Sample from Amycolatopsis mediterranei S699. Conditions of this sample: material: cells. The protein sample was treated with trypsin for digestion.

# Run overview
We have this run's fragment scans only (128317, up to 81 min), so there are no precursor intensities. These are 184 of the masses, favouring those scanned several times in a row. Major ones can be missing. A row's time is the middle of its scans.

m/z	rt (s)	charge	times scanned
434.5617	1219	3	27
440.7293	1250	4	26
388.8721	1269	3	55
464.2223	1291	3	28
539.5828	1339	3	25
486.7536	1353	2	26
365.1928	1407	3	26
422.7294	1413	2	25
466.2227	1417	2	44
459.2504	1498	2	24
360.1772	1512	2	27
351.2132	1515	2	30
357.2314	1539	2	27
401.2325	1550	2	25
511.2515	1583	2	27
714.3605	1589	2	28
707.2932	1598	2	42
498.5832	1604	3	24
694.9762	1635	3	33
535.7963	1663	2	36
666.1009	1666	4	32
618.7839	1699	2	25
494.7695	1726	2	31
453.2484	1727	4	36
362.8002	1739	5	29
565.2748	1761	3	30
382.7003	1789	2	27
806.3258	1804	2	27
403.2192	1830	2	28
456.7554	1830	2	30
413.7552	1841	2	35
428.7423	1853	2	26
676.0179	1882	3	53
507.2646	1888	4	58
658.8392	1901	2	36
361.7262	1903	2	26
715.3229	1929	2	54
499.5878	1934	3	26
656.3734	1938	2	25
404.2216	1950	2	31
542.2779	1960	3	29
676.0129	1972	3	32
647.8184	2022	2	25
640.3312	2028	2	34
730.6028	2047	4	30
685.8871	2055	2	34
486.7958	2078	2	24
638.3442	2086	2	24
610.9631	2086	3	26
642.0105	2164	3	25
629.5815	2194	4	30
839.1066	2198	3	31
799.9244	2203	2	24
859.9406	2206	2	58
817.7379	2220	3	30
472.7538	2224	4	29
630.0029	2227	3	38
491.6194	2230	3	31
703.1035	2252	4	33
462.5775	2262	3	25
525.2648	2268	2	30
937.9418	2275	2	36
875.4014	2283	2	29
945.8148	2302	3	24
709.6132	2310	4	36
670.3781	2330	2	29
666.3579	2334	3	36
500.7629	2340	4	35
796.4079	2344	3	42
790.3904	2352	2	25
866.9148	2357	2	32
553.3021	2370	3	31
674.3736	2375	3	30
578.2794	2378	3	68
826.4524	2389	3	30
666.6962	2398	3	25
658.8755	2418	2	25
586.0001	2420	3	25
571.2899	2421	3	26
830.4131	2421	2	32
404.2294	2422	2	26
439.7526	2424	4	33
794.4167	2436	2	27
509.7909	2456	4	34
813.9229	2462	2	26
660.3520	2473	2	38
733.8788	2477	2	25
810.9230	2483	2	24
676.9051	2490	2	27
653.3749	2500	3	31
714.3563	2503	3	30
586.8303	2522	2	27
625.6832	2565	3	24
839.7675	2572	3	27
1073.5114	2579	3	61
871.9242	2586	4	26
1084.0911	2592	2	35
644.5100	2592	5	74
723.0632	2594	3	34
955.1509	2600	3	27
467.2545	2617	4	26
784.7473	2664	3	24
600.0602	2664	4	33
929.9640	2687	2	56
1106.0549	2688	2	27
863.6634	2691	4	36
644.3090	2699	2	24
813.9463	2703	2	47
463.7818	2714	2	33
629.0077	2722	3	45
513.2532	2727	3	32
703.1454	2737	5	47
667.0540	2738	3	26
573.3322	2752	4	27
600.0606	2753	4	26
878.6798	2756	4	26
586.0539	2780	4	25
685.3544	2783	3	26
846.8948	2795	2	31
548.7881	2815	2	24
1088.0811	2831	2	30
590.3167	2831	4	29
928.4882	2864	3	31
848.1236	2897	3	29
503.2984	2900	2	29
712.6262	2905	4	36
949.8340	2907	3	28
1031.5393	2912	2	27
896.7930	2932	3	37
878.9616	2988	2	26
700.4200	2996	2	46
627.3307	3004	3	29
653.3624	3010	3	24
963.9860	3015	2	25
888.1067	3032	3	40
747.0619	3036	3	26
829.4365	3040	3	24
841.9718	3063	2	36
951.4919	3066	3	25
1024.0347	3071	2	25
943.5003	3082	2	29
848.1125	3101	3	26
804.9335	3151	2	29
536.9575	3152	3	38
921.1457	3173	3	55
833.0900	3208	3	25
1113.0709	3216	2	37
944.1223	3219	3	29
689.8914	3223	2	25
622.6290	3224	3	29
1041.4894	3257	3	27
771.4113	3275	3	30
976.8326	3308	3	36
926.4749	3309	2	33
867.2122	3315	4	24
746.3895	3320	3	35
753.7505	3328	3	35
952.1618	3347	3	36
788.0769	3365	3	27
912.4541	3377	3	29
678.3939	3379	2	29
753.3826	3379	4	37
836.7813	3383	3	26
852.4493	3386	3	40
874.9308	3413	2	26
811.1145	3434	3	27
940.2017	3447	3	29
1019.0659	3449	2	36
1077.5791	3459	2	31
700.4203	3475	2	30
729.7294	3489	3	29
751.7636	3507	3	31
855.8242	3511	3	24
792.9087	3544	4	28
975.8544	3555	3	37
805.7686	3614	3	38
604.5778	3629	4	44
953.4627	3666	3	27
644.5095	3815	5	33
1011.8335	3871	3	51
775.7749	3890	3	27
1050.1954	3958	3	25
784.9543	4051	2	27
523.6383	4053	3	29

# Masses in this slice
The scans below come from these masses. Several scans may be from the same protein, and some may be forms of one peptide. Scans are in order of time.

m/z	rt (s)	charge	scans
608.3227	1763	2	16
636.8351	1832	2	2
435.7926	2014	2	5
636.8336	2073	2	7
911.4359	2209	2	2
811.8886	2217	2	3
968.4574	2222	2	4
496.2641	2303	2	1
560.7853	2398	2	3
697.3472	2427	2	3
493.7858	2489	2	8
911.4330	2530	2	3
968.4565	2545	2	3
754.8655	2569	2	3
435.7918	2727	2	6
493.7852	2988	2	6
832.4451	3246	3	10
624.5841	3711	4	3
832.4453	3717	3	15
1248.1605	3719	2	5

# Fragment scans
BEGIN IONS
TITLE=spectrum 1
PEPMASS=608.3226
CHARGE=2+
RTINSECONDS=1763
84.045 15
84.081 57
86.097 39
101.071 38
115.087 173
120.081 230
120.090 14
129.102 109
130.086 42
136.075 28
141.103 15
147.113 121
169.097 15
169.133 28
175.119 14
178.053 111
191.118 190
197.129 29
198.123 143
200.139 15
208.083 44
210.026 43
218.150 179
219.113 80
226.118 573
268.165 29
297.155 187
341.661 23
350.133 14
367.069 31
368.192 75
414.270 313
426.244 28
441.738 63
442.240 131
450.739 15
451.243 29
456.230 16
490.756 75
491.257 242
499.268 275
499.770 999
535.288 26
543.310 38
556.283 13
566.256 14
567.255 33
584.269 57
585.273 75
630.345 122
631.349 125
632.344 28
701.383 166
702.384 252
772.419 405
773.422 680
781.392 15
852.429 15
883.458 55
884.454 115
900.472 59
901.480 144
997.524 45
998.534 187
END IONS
Peaks accounted for: 147.113 is y1+ +K; 218.150 is y2+ +A; 414.270 is y4+ +PV; 543.310 is y5+ +E; 630.345 is y6+ +S; 701.383 is y7+ +A; 772.419 is y8+ +A; 900.472 is y9+ +Q; 450.739 is y9++; 997.524 is y10+ +P; 499.268 is y10++; 219.113 is b2+ +FA; 129.102 is y1-H2O+; 130.086 is y1-NH3+; 200.139 is y2-H2O+; 883.458 is y9-NH3+; 441.738 is y9-H2O++; 490.756 is y10-NH3++; 191.118 is a2+; 268.165 is PVA internal; 297.155 is APQ internal; 368.192 is APQA internal; 584.269 is PQAASE internal; 84.045 is Imm-E-H2O; 84.081 is Imm-K-NH3; 101.071 is Imm-Q; 120.081 is Imm-F
Top candidate: FAPQAASEPVAK
Confidence: 99%
Alternative assignments: none found

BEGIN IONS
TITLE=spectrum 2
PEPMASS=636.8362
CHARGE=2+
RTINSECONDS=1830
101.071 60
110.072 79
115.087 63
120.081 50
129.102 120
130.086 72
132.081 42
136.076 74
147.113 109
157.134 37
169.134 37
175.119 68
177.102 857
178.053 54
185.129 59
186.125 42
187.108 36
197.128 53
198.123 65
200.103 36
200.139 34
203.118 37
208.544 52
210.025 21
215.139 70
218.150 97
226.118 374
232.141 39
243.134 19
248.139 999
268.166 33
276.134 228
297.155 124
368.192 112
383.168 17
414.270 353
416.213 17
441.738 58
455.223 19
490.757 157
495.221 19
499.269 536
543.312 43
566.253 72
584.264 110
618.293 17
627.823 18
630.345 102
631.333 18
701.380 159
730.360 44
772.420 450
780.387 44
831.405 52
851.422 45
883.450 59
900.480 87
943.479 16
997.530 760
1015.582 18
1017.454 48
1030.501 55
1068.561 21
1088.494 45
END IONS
Relative to scan 1, this peptide measures about 57.03 Da heavier. Shared peaks include that scan's y4+, y5+, y6+, y7+, y8+, y9+, y10+ and y10++. Shifted by that mass: scan 1's b2+ to 276.134.
Peaks accounted for: 147.113 is y1+ +K; 218.150 is y2+ +A; 414.270 is y4+ +PV; 543.312 is y5+ +E; 630.345 is y6+ +S; 701.380 is y7+ +A; 772.420 is y8+ +A; 900.480 is y9+ +Q; 997.530 is y10+ +P; 499.269 is y10++; 1068.561 is y11+ +A; 276.134 is b2+ +[Carbamidomethyl]-FA; 129.102 is y1-H2O+; 130.086 is y1-NH3+; 200.139 is y2-H2O+; 883.450 is y9-NH3+; 441.738 is y9-H2O++; 490.757 is y10-NH3++; 177.102 is a1+; 248.139 is a2+; 627.823 is p-H2O++; 169.134 is PV-CO internal; 197.128 is PV internal; 198.123 is PQ-CO internal; 200.103 is QA internal; 226.118 is PQ internal; 268.166 is PVA internal; 297.155 is APQ internal; 368.192 is APQA internal; 455.223 is PQAAS internal; 584.264 is PQAASE internal; 101.071 is Imm-Q; 120.081 is Imm-F
Top candidate: [Carbamidomethyl]-FAPQAASEPVAK
Confidence: 85%
Alternative assignments: none found

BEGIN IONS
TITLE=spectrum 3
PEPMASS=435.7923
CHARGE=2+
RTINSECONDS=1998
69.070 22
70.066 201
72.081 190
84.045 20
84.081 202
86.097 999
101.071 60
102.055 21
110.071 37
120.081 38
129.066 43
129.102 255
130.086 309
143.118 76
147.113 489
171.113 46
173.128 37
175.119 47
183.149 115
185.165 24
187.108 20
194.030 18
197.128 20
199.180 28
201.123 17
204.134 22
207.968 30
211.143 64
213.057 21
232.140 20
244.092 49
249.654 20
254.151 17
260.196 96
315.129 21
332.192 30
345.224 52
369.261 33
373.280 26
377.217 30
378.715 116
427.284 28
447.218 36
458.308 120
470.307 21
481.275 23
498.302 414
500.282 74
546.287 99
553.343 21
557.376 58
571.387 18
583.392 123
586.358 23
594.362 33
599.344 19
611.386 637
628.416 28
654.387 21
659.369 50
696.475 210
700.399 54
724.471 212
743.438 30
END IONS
Peaks accounted for: 147.113 is y1+ +K; 260.196 is y2+ +I; 373.280 is y3+ +L; 369.261 is b3+ +RVI; 498.302 is b4+ +E; 249.654 is b4++; 611.386 is b5+ +L; 724.471 is b6+ +I; 129.102 is y1-H2O+; 130.086 is y1-NH3+; 481.275 is b4-NH3+; 594.362 is b5-NH3+; 470.307 is a4+; 583.392 is a5+; 696.475 is a6+; 72.081 is Imm-V; 84.045 is Imm-E-H2O; 84.081 is Imm-K-NH3; 86.097 is Imm-L/I; 102.055 is Imm-E
Top candidate: RVIELIK
Confidence: 90%
Alternative assignments: none found
Probable co-eluting peptide: LPIVDGAGK [z=2] - 204.134 is y2+; 211.143 is b2+; 332.192 is y4+; 447.218 is y5+; 546.287 is y6+; 659.369 is y7+

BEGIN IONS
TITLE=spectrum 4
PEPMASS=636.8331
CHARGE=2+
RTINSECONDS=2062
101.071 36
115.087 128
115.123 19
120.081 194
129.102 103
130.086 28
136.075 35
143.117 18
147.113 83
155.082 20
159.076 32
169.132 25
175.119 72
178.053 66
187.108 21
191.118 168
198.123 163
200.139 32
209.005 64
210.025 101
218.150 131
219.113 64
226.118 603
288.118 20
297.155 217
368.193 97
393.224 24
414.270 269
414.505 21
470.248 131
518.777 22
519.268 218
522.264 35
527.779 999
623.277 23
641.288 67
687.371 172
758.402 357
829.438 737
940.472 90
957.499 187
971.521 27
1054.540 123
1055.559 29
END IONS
Same precursor as scan 2, but 4 min later. A modification may sit on another residue here, which would move the fragments between the two sites. Shared peaks include scan 2's y1+, y2+ and y4+.
Peaks accounted for: 147.113 is y1+ +K; 218.150 is y2+ +A; 414.270 is y4+ +PV; 687.371 is y6+ +SE[Carbamidomethyl]; 758.402 is y7+ +A; 829.438 is y8+ +A; 957.499 is y9+ +Q; 1054.540 is y10+ +P; 527.779 is y10++; 219.113 is b2+ +FA; 129.102 is y1-H2O+; 130.086 is y1-NH3+; 200.139 is y2-H2O+; 940.472 is y9-NH3+; 470.248 is y9-H2O++; 518.777 is y10-H2O++; 519.268 is y10-NH3++; 191.118 is a2+; 159.076 is AS internal; 198.123 is PQ-CO internal; 226.118 is PQ internal; 297.155 is APQ internal; 368.193 is APQA internal; 641.288 is PQAASE[Carbamidomethyl] internal; 101.071 is Imm-Q; 120.081 is Imm-F
Top candidate: FAPQAASE[Carbamidomethyl]PVAK
Confidence: 75%
Alternative assignments: none found

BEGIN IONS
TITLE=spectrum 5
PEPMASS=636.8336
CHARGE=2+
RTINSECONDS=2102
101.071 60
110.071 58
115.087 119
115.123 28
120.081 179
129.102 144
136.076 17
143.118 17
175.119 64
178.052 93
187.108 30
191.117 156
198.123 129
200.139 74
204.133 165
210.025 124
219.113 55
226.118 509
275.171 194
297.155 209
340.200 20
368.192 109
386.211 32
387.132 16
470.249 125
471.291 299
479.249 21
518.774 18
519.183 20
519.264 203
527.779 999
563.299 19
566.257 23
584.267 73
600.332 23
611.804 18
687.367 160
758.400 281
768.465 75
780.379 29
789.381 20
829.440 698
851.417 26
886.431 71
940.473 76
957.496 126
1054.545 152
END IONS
Peaks accounted for: none
Top candidate: no confident match

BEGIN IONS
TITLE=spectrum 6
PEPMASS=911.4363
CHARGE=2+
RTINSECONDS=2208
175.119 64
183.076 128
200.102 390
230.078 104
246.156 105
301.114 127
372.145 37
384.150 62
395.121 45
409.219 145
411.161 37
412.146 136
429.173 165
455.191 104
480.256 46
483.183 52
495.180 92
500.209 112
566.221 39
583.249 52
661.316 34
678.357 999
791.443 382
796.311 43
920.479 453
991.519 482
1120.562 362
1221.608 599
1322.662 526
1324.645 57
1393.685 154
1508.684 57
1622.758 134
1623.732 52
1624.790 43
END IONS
Peaks accounted for: 175.119 is y1+ +R; 246.156 is y2+ +A; 409.219 is y3+ +Y; 480.256 is y4+ +A; 678.357 is y6+ +PT; 791.443 is y7+ +L; 920.479 is y8+ +E; 991.519 is y9+ +A; 1120.562 is y10+ +E; 1221.608 is y11+ +T; 1322.662 is y12+ +T; 1393.685 is y13+ +A; 1622.758 is y15+ +ND; 200.102 is b2+ +AQ; 429.173 is b4+ +ND; 500.209 is b5+ +A; 183.076 is b2-NH3+; 411.161 is b4-H2O+; 412.146 is b4-NH3+; 483.183 is b5-NH3+; 583.249 is b6-H2O+; 230.078 is ND internal; 301.114 is NDA internal
Top candidate: AQNDATTEAELPTAYAR
Confidence: 99%
Alternative assignments: none found

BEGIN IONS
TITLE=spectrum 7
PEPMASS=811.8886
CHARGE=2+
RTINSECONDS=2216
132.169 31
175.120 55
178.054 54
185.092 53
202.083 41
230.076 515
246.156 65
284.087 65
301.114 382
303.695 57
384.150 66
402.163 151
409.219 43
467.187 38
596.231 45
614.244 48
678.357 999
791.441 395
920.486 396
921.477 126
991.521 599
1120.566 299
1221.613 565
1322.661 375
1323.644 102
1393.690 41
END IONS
Relative to scan 6, this peptide measures about 199.10 Da lighter. Recurring here: scan 6's y6+, y7+, y8+, y9+, y10+, y11+, y12+ and y13+. Moved by the same mass: that scan's b4+ to 230.076 (b2+ here), b5+ to 301.114 (b3+ here).
Peaks accounted for: 175.120 is y1+ +R; 246.156 is y2+ +A; 409.219 is y3+ +Y; 678.357 is y6+ +PTA; 791.441 is y7+ +L; 920.486 is y8+ +E; 991.521 is y9+ +A; 1120.566 is y10+ +E; 1221.613 is y11+ +T; 1322.661 is y12+ +T; 1393.690 is y13+ +A; 230.076 is b2+ +ND; 301.114 is b3+ +A; 402.163 is b4+ +T; 284.087 is b3-NH3+; 384.150 is b4-H2O+; 614.244 is b6-H2O+; 202.083 is a2+
Top candidate: NDATTEAELPTAYAR
Confidence: 99%
Alternative assignments: none found

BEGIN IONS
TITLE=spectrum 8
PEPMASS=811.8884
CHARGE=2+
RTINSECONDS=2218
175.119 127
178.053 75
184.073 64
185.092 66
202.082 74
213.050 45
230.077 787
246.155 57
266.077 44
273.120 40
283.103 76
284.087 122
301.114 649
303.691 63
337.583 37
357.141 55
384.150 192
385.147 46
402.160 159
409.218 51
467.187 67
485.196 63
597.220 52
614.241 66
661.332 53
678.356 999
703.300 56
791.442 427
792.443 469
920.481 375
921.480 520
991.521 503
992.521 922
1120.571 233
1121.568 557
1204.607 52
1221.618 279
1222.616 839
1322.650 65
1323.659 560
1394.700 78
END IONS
Same precursor as scan 7 and at about the same time. Shared peaks include scan 7's y3+, y6+, y7+, y8+, y9+, y10+, y11+ and y12+.
Peaks accounted for: 175.119 is y1+ +R; 246.155 is y2+ +A; 409.218 is y3+ +Y; 678.356 is y6+ +PTA; 791.442 is y7+ +L; 920.481 is y8+ +E; 991.521 is y9+ +A; 1120.571 is y10+ +E; 1221.618 is y11+ +T; 1322.650 is y12+ +T; 230.077 is b2+ +ND; 301.114 is b3+ +A; 402.160 is b4+ +T; 661.332 is y6-NH3+; 213.050 is b2-NH3+; 283.103 is b3-H2O+; 284.087 is b3-NH3+; 384.150 is b4-H2O+; 485.196 is b5-H2O+; 614.241 is b6-H2O+; 202.082 is a2+; 273.120 is a3+
Top candidate: NDATTEAELPTAYAR
Confidence: 99%
Alternative assignments: none found

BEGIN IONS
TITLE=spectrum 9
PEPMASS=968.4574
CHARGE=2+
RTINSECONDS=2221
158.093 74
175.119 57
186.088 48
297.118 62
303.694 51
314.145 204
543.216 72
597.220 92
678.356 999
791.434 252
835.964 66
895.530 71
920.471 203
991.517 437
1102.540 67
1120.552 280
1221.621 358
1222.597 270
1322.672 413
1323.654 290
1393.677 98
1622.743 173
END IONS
Relative to scan 6, this peptide measures about 114.04 Da heavier. Shared peaks include scan 6's y7+, y8+, y9+, y10+, y11+, y12+, y13+ and y15+. Moved by the same mass: that scan's b2+ to 314.145 (b3+ here), b4+ to 543.216 (b5+ here).
Peaks accounted for: 175.119 is y1+ +R; 678.356 is y6+; 791.434 is y7+ +L; 920.471 is y8+ +E; 991.517 is y9+ +A; 1120.552 is y10+ +E; 1221.621 is y11+ +T; 1322.672 is y12+ +T; 1393.677 is y13+ +A; 1622.743 is y15+ +ND; 186.088 is b2+ +NA; 314.145 is b3+ +Q; 543.216 is b5+ +ND; 1102.540 is y10-H2O+; 297.118 is b3-NH3+; 597.220 is b6-NH3+; 158.093 is a2+
Top candidate: NAQNDATTEAELPTAYAR
Confidence: 99%
Alternative assignments: none found

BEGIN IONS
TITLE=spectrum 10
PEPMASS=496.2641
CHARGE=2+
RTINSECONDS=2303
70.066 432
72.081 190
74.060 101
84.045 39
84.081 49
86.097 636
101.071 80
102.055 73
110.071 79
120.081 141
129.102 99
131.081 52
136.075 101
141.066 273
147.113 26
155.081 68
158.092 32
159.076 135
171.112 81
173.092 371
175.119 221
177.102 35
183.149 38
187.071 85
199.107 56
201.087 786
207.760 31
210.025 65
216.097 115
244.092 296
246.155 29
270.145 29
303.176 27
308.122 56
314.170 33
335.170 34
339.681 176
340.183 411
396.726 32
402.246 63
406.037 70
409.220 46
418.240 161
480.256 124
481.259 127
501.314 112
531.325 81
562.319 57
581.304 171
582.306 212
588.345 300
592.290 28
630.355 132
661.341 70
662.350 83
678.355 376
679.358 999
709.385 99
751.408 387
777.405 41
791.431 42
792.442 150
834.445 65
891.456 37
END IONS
Compared with scan 8, this peptide measures about 631.25 Da lighter. Recurring here: that scan's y1+, y2+, y3+ and y6+.
Peaks accounted for: 175.119 is y1+ +R; 246.155 is y2+ +A; 409.220 is y3+ +Y; 480.256 is y4+ +A; 581.304 is y5+ +T; 678.355 is y6+ +P; 339.681 is y6++; 201.087 is b2+ +AE; 314.170 is b3+ +L; 158.092 is y1-NH3+; 173.092 is a2+; 270.145 is PTA internal; 70.066 is Imm-P; 74.060 is Imm-T; 84.045 is Imm-E-H2O; 86.097 is Imm-L/I; 102.055 is Imm-E; 136.075 is Imm-Y
Top candidate: AELPTAYAR
Confidence: 99%
Alternative assignments: none found

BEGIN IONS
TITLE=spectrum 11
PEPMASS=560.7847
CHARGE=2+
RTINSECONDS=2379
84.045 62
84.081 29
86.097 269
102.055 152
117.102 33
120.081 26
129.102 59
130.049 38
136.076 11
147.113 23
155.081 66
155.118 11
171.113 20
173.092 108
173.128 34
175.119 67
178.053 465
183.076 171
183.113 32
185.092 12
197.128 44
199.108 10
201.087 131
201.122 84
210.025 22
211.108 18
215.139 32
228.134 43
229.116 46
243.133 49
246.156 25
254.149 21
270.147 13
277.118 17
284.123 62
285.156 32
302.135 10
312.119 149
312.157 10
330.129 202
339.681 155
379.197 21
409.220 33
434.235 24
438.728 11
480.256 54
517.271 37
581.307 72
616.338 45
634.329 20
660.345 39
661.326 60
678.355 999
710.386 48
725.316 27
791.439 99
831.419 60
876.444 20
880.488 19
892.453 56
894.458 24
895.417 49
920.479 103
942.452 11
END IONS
Against scan 10, the neutral mass is about 129.04 Da heavier. Shared peaks include scan 10's y1+, y2+, y3+, y4+, y5+, y6+ and y6++. Shifted by that mass: that scan's b2+ to 330.129 (b3+ here).
Peaks accounted for: 175.119 is y1+ +R; 246.156 is y2+ +A; 409.220 is y3+ +Y; 480.256 is y4+ +A; 581.307 is y5+ +T; 678.355 is y6+ +P; 339.681 is y6++; 791.439 is y7+ +L; 920.479 is y8+ +E; 201.087 is b2+ +EA; 330.129 is b3+ +E; 660.345 is y6-H2O+; 661.326 is y6-NH3+; 183.076 is b2-H2O+; 312.119 is b3-H2O+; 102.055 is a1+; 173.092 is a2+; 302.135 is a3+; 171.113 is PT-CO internal; 199.108 is PT internal; 215.139 is EL-CO internal; 243.133 is EL internal; 84.045 is Imm-E-H2O; 86.097 is Imm-L/I; 136.076 is Imm-Y
Top candidate: EAELPTAYAR
Confidence: 99%
Alternative assignments: none found

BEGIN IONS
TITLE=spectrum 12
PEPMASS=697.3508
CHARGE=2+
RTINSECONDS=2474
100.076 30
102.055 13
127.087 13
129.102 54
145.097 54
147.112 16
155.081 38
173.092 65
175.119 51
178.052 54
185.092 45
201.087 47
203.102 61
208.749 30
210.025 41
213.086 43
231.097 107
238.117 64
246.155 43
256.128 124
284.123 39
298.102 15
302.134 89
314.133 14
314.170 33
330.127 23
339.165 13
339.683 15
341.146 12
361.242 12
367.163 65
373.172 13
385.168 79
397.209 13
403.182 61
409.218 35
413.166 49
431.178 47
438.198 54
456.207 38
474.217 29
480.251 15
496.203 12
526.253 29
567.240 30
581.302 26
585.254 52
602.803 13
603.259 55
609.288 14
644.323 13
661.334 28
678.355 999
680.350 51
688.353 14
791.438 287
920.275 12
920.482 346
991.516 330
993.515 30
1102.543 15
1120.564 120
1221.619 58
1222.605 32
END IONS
Against scan 8, this peptide measures about 229.08 Da lighter. Recurring here: scan 8's y2+, y3+, y6+, y7+, y8+, y9+, y10+ and y11+. Moved by the same mass: scan 8's b4+ to 173.092 (b2+ here).
Peaks accounted for: 175.119 is y1+ +R; 246.155 is y2+ +A; 409.218 is y3+ +Y; 480.251 is y4+ +A; 581.302 is y5+ +T; 678.355 is y6+ +P; 339.683 is y6++; 791.438 is y7+ +L; 920.482 is y8+ +E; 991.516 is y9+ +A; 1120.564 is y10+ +E; 1221.619 is y11+ +T; 173.092 is b2+ +AT; 403.182 is b4+ +TE; 474.217 is b5+ +A; 603.259 is b6+ +E; 661.334 is y6-NH3+; 1102.543 is y10-H2O+; 155.081 is b2-H2O+; 256.128 is b3-H2O+; 385.168 is b4-H2O+; 456.207 is b5-H2O+; 585.254 is b6-H2O+; 145.097 is a2+; 185.092 is TT-H2O internal; 201.087 is EA internal; 203.102 is TT internal; 213.086 is TE-H2O internal; 231.097 is TE internal; 284.123 is TEA-H2O internal; 302.134 is TEA internal; 314.170 is AEL internal; 330.127 is EAE internal; 431.178 is TEAE internal; 102.055 is Imm-E
Top candidate: ATTEAELPTAYAR
Confidence: 99%
Alternative assignments: none found

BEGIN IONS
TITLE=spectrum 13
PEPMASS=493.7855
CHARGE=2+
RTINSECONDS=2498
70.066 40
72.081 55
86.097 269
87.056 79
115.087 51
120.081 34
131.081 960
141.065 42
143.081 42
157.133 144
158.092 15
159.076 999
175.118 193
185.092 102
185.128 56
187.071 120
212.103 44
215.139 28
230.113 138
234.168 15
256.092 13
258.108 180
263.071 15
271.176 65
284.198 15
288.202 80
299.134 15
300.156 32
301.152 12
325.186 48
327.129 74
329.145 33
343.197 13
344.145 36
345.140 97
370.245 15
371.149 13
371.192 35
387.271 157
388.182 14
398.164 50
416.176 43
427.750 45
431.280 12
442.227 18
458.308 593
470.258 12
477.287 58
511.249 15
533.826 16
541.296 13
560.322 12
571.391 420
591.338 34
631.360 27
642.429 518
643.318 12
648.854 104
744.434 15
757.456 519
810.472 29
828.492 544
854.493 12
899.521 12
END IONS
Peaks accounted for: 175.118 is y1+ +R; 288.202 is y2+ +L; 387.271 is y3+ +V; 458.308 is y4+ +A; 571.391 is y5+ +L; 642.429 is y6+ +A; 757.456 is y7+ +D; 828.492 is y8+ +A; 899.521 is y9+ +A; 159.076 is b2+ +SA; 230.113 is b3+ +A; 345.140 is b4+ +D; 416.176 is b5+ +A; 158.092 is y1-NH3+; 271.176 is y2-NH3+; 370.245 is y3-NH3+; 141.065 is b2-H2O+; 212.103 is b3-H2O+; 327.129 is b4-H2O+; 398.164 is b5-H2O+; 511.249 is b6-H2O+; 131.081 is a2+; 388.182 is a5+; 115.087 is AA-CO internal; 143.081 is AA internal; 157.133 is AL-CO internal; 185.128 is AL internal; 187.071 is AD internal; 258.108 is AAD internal; 284.198 is LAV internal; 300.156 is DAL internal; 329.145 is AADA internal; 371.192 is ADAL internal; 72.081 is Imm-V; 86.097 is Imm-L/I
Top candidate: SAADALAVLR
Confidence: 99%
Alternative assignments: none found

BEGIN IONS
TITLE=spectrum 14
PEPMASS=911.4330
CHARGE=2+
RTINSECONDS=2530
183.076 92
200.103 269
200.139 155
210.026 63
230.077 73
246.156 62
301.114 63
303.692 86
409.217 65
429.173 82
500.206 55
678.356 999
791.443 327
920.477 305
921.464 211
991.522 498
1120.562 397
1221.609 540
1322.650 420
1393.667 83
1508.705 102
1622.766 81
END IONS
Same precursor as scan 6, but 5 min later. The peaks in common include that scan's y6+, y7+, y8+, y9+, y10+, y11+, y12+ and y15+.
Peaks accounted for: 246.156 is y2+ +AR; 409.217 is y3+ +Y; 678.356 is y6+ +PTA; 791.443 is y7+ +L; 920.477 is y8+ +E; 991.522 is y9+ +A; 1120.562 is y10+ +E; 1221.609 is y11+ +T; 1322.650 is y12+ +T; 1508.705 is y14+ +DA; 1622.766 is y15+ +N; 200.103 is b2+ +AQ; 429.173 is b4+ +ND; 500.206 is b5+ +A; 183.076 is b2-NH3+; 230.077 is ND internal; 301.114 is NDA internal
Top candidate: AQNDATTEAELPTAYAR
Confidence: 99%
Alternative assignments: none found

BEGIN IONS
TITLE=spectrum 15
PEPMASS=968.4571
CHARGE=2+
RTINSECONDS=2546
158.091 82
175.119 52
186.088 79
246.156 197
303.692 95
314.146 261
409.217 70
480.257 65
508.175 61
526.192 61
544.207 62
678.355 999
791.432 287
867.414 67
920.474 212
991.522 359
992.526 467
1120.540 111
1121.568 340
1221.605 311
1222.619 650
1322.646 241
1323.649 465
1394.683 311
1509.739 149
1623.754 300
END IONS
The same precursor as scan 9, but 5 min later. Shared peaks include that scan's b3+, y1+, y6+, y7+, y8+, y9+, y11+ and y12+.
Peaks accounted for: 175.119 is y1+ +R; 246.156 is y2+ +A; 409.217 is y3+ +Y; 480.257 is y4+ +A; 678.355 is y6+ +PT; 791.432 is y7+ +L; 920.474 is y8+ +E; 991.522 is y9+ +A; 1221.605 is y11+ +TE; 1322.646 is y12+ +T; 186.088 is b2+ +NA; 314.146 is b3+ +Q; 867.414 is y16-NH3++; 526.192 is b5-NH3+; 158.091 is a2+
Top candidate: NAQNDATTEAELPTAYAR
Confidence: 99%
Alternative assignments: none found

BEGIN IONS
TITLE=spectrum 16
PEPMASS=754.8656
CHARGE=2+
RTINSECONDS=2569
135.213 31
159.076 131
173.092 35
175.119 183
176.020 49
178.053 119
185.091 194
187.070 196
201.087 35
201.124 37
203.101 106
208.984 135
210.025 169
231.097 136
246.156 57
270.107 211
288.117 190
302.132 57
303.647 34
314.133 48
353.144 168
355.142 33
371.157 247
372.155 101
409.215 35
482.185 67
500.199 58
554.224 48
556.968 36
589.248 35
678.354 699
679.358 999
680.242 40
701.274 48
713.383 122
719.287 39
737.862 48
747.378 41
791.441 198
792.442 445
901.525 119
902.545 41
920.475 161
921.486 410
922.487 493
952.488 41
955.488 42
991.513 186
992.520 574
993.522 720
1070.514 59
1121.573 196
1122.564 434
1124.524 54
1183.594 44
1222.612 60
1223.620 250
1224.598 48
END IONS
Against scan 8, the neutral mass is about 114.05 Da lighter. Shared peaks include that scan's y1+, y2+, y3+, y6+, y7+, y8+ and y9+. Shifted by that mass: that scan's b3+ to 187.070 (b2+ here), b4+ to 288.117 (b3+ here).
Peaks accounted for: 175.119 is y1+ +R; 246.156 is y2+ +A; 409.215 is y3+ +Y; 678.354 is y6+ +PTA; 791.441 is y7+ +L; 920.475 is y8+ +E; 991.513 is y9+ +A; 187.070 is b2+ +DA; 288.117 is b3+ +T; 589.248 is b6+ +TEA; 270.107 is b3-H2O+; 371.157 is b4-H2O+; 500.199 is b5-H2O+; 159.076 is a2+; 302.132 is TEA internal
Top candidate: DATTEAELPTAYAR
Confidence: 99%
Alternative assignments: none found

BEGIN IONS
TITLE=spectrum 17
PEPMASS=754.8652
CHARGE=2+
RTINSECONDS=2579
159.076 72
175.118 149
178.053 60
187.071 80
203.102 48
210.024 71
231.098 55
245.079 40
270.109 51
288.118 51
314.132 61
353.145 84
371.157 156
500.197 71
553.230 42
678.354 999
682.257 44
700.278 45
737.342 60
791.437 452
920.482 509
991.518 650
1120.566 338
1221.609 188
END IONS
Same precursor as scan 16 and at about the same time. Shared peaks include that scan's b2+, b3+, y1+, y6+, y7+, y8+ and y9+.
Peaks accounted for: 175.118 is y1+ +R; 678.354 is y6+; 791.437 is y7+ +L; 920.482 is y8+ +E; 991.518 is y9+ +A; 1120.566 is y10+ +E; 1221.609 is y11+ +T; 187.071 is b2+ +DA; 288.118 is b3+ +T; 270.109 is b3-H2O+; 371.157 is b4-H2O+; 500.197 is b5-H2O+; 700.278 is b7-H2O+; 159.076 is a2+; 203.102 is TT internal; 231.098 is TE internal
Top candidate: DATTEAELPTAYAR
Confidence: 99%
Alternative assignments: none found

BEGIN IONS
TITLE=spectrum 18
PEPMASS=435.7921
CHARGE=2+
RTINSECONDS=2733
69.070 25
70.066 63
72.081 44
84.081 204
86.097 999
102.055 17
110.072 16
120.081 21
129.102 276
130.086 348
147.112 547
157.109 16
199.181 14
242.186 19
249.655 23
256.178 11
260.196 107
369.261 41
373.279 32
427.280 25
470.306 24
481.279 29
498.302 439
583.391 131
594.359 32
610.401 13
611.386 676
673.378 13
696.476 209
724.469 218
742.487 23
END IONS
The same precursor as scan 3, but 12 min later. Recurring here: that scan's b3+, b4+, b4++, b5+, b6+, y1+, y2+ and y3+.
Peaks accounted for: 147.112 is y1+ +K; 260.196 is y2+ +I; 373.279 is y3+ +L; 256.178 is b2+ +RV; 369.261 is b3+ +I; 498.302 is b4+ +E; 249.655 is b4++; 611.386 is b5+ +L; 724.469 is b6+ +I; 129.102 is y1-H2O+; 130.086 is y1-NH3+; 242.186 is y2-H2O+; 481.279 is b4-NH3+; 594.359 is b5-NH3+; 470.306 is a4+; 583.391 is a5+; 696.476 is a6+; 427.280 is p-NH3++; 72.081 is Imm-V; 84.081 is Imm-K-NH3; 86.097 is Imm-L/I; 102.055 is Imm-E
Top candidate: RVIELIK
Confidence: 99%
Alternative assignments: none found

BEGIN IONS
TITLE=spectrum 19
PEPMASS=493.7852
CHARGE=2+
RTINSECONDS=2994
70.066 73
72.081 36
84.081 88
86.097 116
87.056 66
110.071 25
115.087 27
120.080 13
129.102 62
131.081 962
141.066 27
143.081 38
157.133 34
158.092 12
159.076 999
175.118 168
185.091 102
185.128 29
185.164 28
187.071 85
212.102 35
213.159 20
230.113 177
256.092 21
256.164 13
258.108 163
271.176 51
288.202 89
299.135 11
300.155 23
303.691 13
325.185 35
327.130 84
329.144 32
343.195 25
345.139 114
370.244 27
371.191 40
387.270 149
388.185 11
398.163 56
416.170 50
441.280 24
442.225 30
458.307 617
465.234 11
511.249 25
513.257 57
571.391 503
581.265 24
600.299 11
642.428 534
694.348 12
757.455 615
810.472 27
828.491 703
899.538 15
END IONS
The same precursor as scan 13, but 8 min later. The peaks in common include that scan's y1+, y2+, y3+, y4+, y5+, y6+, y7+ and y8+.
Peaks accounted for: 175.118 is y1+ +R; 288.202 is y2+ +L; 387.270 is y3+ +V; 458.307 is y4+ +A; 571.391 is y5+ +L; 642.428 is y6+ +A; 757.455 is y7+ +D; 828.491 is y8+ +A; 159.076 is b2+ +SA; 230.113 is b3+ +A; 345.139 is b4+ +D; 600.299 is b7+ +ALA; 158.092 is y1-NH3+; 271.176 is y2-NH3+; 370.244 is y3-NH3+; 441.280 is y4-NH3+; 141.066 is b2-H2O+; 212.102 is b3-H2O+; 327.130 is b4-H2O+; 398.163 is b5-H2O+; 511.249 is b6-H2O+; 131.081 is a2+; 115.087 is AA-CO internal; 143.081 is AA internal; 157.133 is AL-CO internal; 185.128 is AL internal; 185.164 is VL-CO internal; 187.071 is AD internal; 213.159 is VL internal; 256.164 is ALA internal; 258.108 is AAD internal; 300.155 is DAL internal; 329.144 is AADA internal; 371.191 is ADAL internal; 72.081 is Imm-V; 86.097 is Imm-L/I
Top candidate: SAADALAVLR
Confidence: 99%
Alternative assignments: none found

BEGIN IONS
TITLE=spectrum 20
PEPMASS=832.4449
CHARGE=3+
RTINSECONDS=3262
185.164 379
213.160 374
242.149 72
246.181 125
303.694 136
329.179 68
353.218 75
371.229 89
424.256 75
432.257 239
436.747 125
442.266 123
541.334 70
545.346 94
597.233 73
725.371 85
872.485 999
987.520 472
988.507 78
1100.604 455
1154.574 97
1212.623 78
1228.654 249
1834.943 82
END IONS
Peaks accounted for: 246.181 is y2+ +VK; 432.257 is y3+ +W; 545.346 is y4+ +L; 872.485 is y7+ +PET; 436.747 is y7++; 987.520 is y8+ +D; 1100.604 is y9+ +L; 1228.654 is y10+ +Q; 213.160 is b2+ +VL; 371.229 is b4+ +AS; 442.266 is b5+ +A; 541.334 is b6+ +V; 1154.574 is b12+; 353.218 is b4-H2O+; 424.256 is b5-H2O+; 185.164 is a2+; 242.149 is LQ internal; 329.179 is ASAV internal
Top candidate: VLASAVANAENNLQLDPETLWVK
Confidence: 99%
Alternative assignments: none found

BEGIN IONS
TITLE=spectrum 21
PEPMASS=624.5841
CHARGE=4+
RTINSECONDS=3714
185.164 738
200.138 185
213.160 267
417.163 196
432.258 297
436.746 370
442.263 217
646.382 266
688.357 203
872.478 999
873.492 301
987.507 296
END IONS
The same neutral mass as scan 20, at another charge, but 8 min later. The peaks in common include that scan's b2+, b5+, y3+, y7+, y7++ and y8+.
Peaks accounted for: 432.258 is y3+ +WVK; 646.382 is y5+ +TL; 872.478 is y7+ +PE; 436.746 is y7++; 987.507 is y8+ +D; 213.160 is b2+ +VL; 442.263 is b5+ +ASA; 185.164 is a2+
Top candidate: VLASAVANAENNLQLDPETLWVK
Confidence: 90%
Alternative assignments: none found

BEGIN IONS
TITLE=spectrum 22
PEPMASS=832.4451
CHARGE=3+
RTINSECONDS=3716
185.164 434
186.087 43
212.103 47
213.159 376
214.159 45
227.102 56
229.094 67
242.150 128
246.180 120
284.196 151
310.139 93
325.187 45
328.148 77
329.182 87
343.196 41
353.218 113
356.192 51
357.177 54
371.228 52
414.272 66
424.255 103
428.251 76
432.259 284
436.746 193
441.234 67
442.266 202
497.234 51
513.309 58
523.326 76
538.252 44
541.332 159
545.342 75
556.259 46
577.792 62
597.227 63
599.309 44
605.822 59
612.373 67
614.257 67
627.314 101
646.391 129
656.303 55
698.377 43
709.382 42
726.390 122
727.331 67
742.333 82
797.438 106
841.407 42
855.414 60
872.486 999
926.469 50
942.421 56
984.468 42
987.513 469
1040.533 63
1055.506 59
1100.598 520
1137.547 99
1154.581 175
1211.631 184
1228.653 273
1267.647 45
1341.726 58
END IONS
The same precursor as scan 20, but 8 min later. The peaks in common include that scan's y2+, y3+, y4+, y7+, y7++, y8+, y9+ and y10+.
Peaks accounted for: 246.180 is y2+ +VK; 432.259 is y3+ +W; 545.342 is y4+ +L; 646.391 is y5+ +T; 872.486 is y7+ +PE; 436.746 is y7++; 987.513 is y8+ +D; 1100.598 is y9+ +L; 1228.653 is y10+ +Q; 1341.726 is y11+ +L; 213.159 is b2+ +VL; 284.196 is b3+ +A; 371.228 is b4+ +S; 442.266 is b5+ +A; 541.332 is b6+ +V; 612.373 is b7+ +A; 1040.533 is b11+; 1154.581 is b12+ +N; 1267.647 is b13+ +L; 1211.631 is y10-NH3+; 605.822 is y10-H2O++; 353.218 is b4-H2O+; 424.255 is b5-H2O+; 523.326 is b6-H2O+; 709.382 is b8-NH3+; 1137.547 is b12-NH3+; 185.164 is a2+; 414.272 is a5+; 186.087 is AN internal; 227.102 is PE internal; 229.094 is NN internal; 242.150 is LQ internal; 310.139 is PET-H2O internal; 328.148 is PET internal; 329.182 is ASAV internal; 343.196 is LASA internal; 356.192 is NLQ internal; 357.177 is QLD internal; 441.234 is PETL internal; 627.314 is PETLW internal
Top candidate: VLASAVANAENNLQLDPETLWVK
Confidence: 99%
Alternative assignments: none found

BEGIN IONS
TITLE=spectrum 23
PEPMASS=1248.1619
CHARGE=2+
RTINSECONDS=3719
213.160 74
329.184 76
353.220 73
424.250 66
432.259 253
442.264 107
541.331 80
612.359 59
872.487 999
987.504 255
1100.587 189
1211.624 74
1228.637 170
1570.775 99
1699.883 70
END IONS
The same neutral mass as scan 21, at another charge and at about the same time. Shared peaks include scan 21's b2+, b5+, y3+, y7+ and y8+.
Peaks accounted for: 432.259 is y3+ +WVK; 872.487 is y7+; 987.504 is y8+ +D; 1100.587 is y9+ +L; 1228.637 is y10+ +Q; 213.160 is b2+ +VL; 442.264 is b5+ +ASA; 541.331 is b6+ +V; 612.359 is b7+ +A; 1211.624 is y10-NH3+; 353.220 is b4-H2O+; 424.250 is b5-H2O+
Top candidate: VLASAVANAENNLQLDPETLWVK
Confidence: 90%
Alternative assignments: none found

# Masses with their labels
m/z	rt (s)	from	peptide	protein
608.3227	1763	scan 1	FAPQAASEPVAK	rplV
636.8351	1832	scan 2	[Carbamidomethyl]-FAPQAASEPVAK	rplV
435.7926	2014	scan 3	RVIELIK	rplV
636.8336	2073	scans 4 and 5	FAPQAASE[Carbamidomethyl]PVAK (uncertain)	rplV, if the peptide is right
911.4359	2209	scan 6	AQNDATTEAELPTAYAR	rplV
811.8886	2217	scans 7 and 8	NDATTEAELPTAYAR	rplV
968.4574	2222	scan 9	NAQNDATTEAELPTAYAR	rplV
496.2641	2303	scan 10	AELPTAYAR	rplV
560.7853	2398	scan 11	EAELPTAYAR	rplV
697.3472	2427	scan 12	ATTEAELPTAYAR	rplV
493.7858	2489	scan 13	SAADALAVLR	rplV
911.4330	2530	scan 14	AQNDATTEAELPTAYAR	rplV
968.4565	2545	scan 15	NAQNDATTEAELPTAYAR	rplV
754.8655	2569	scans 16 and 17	DATTEAELPTAYAR	rplV
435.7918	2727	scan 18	RVIELIK	rplV
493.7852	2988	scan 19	SAADALAVLR	rplV
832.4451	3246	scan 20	VLASAVANAENNLQLDPETLWVK	rplV
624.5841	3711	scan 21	VLASAVANAENNLQLDPETLWVK	rplV
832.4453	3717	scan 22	VLASAVANAENNLQLDPETLWVK	rplV
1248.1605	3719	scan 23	VLASAVANAENNLQLDPETLWVK	rplV

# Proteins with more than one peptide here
- Scans 1, 2, 3, 6, 7, 8, 9, 10, 11, 12, 13, 14, 15, 16, 17, 18, 19, 20, 21, 22 and 23: 11 peptides of Large ribosomal subunit protein uL22 (rplV, A0A9R0U636). These scans cover residues 2-19, 32-38 and 41-85 of its 139 residues. Scan 4 may belong here too.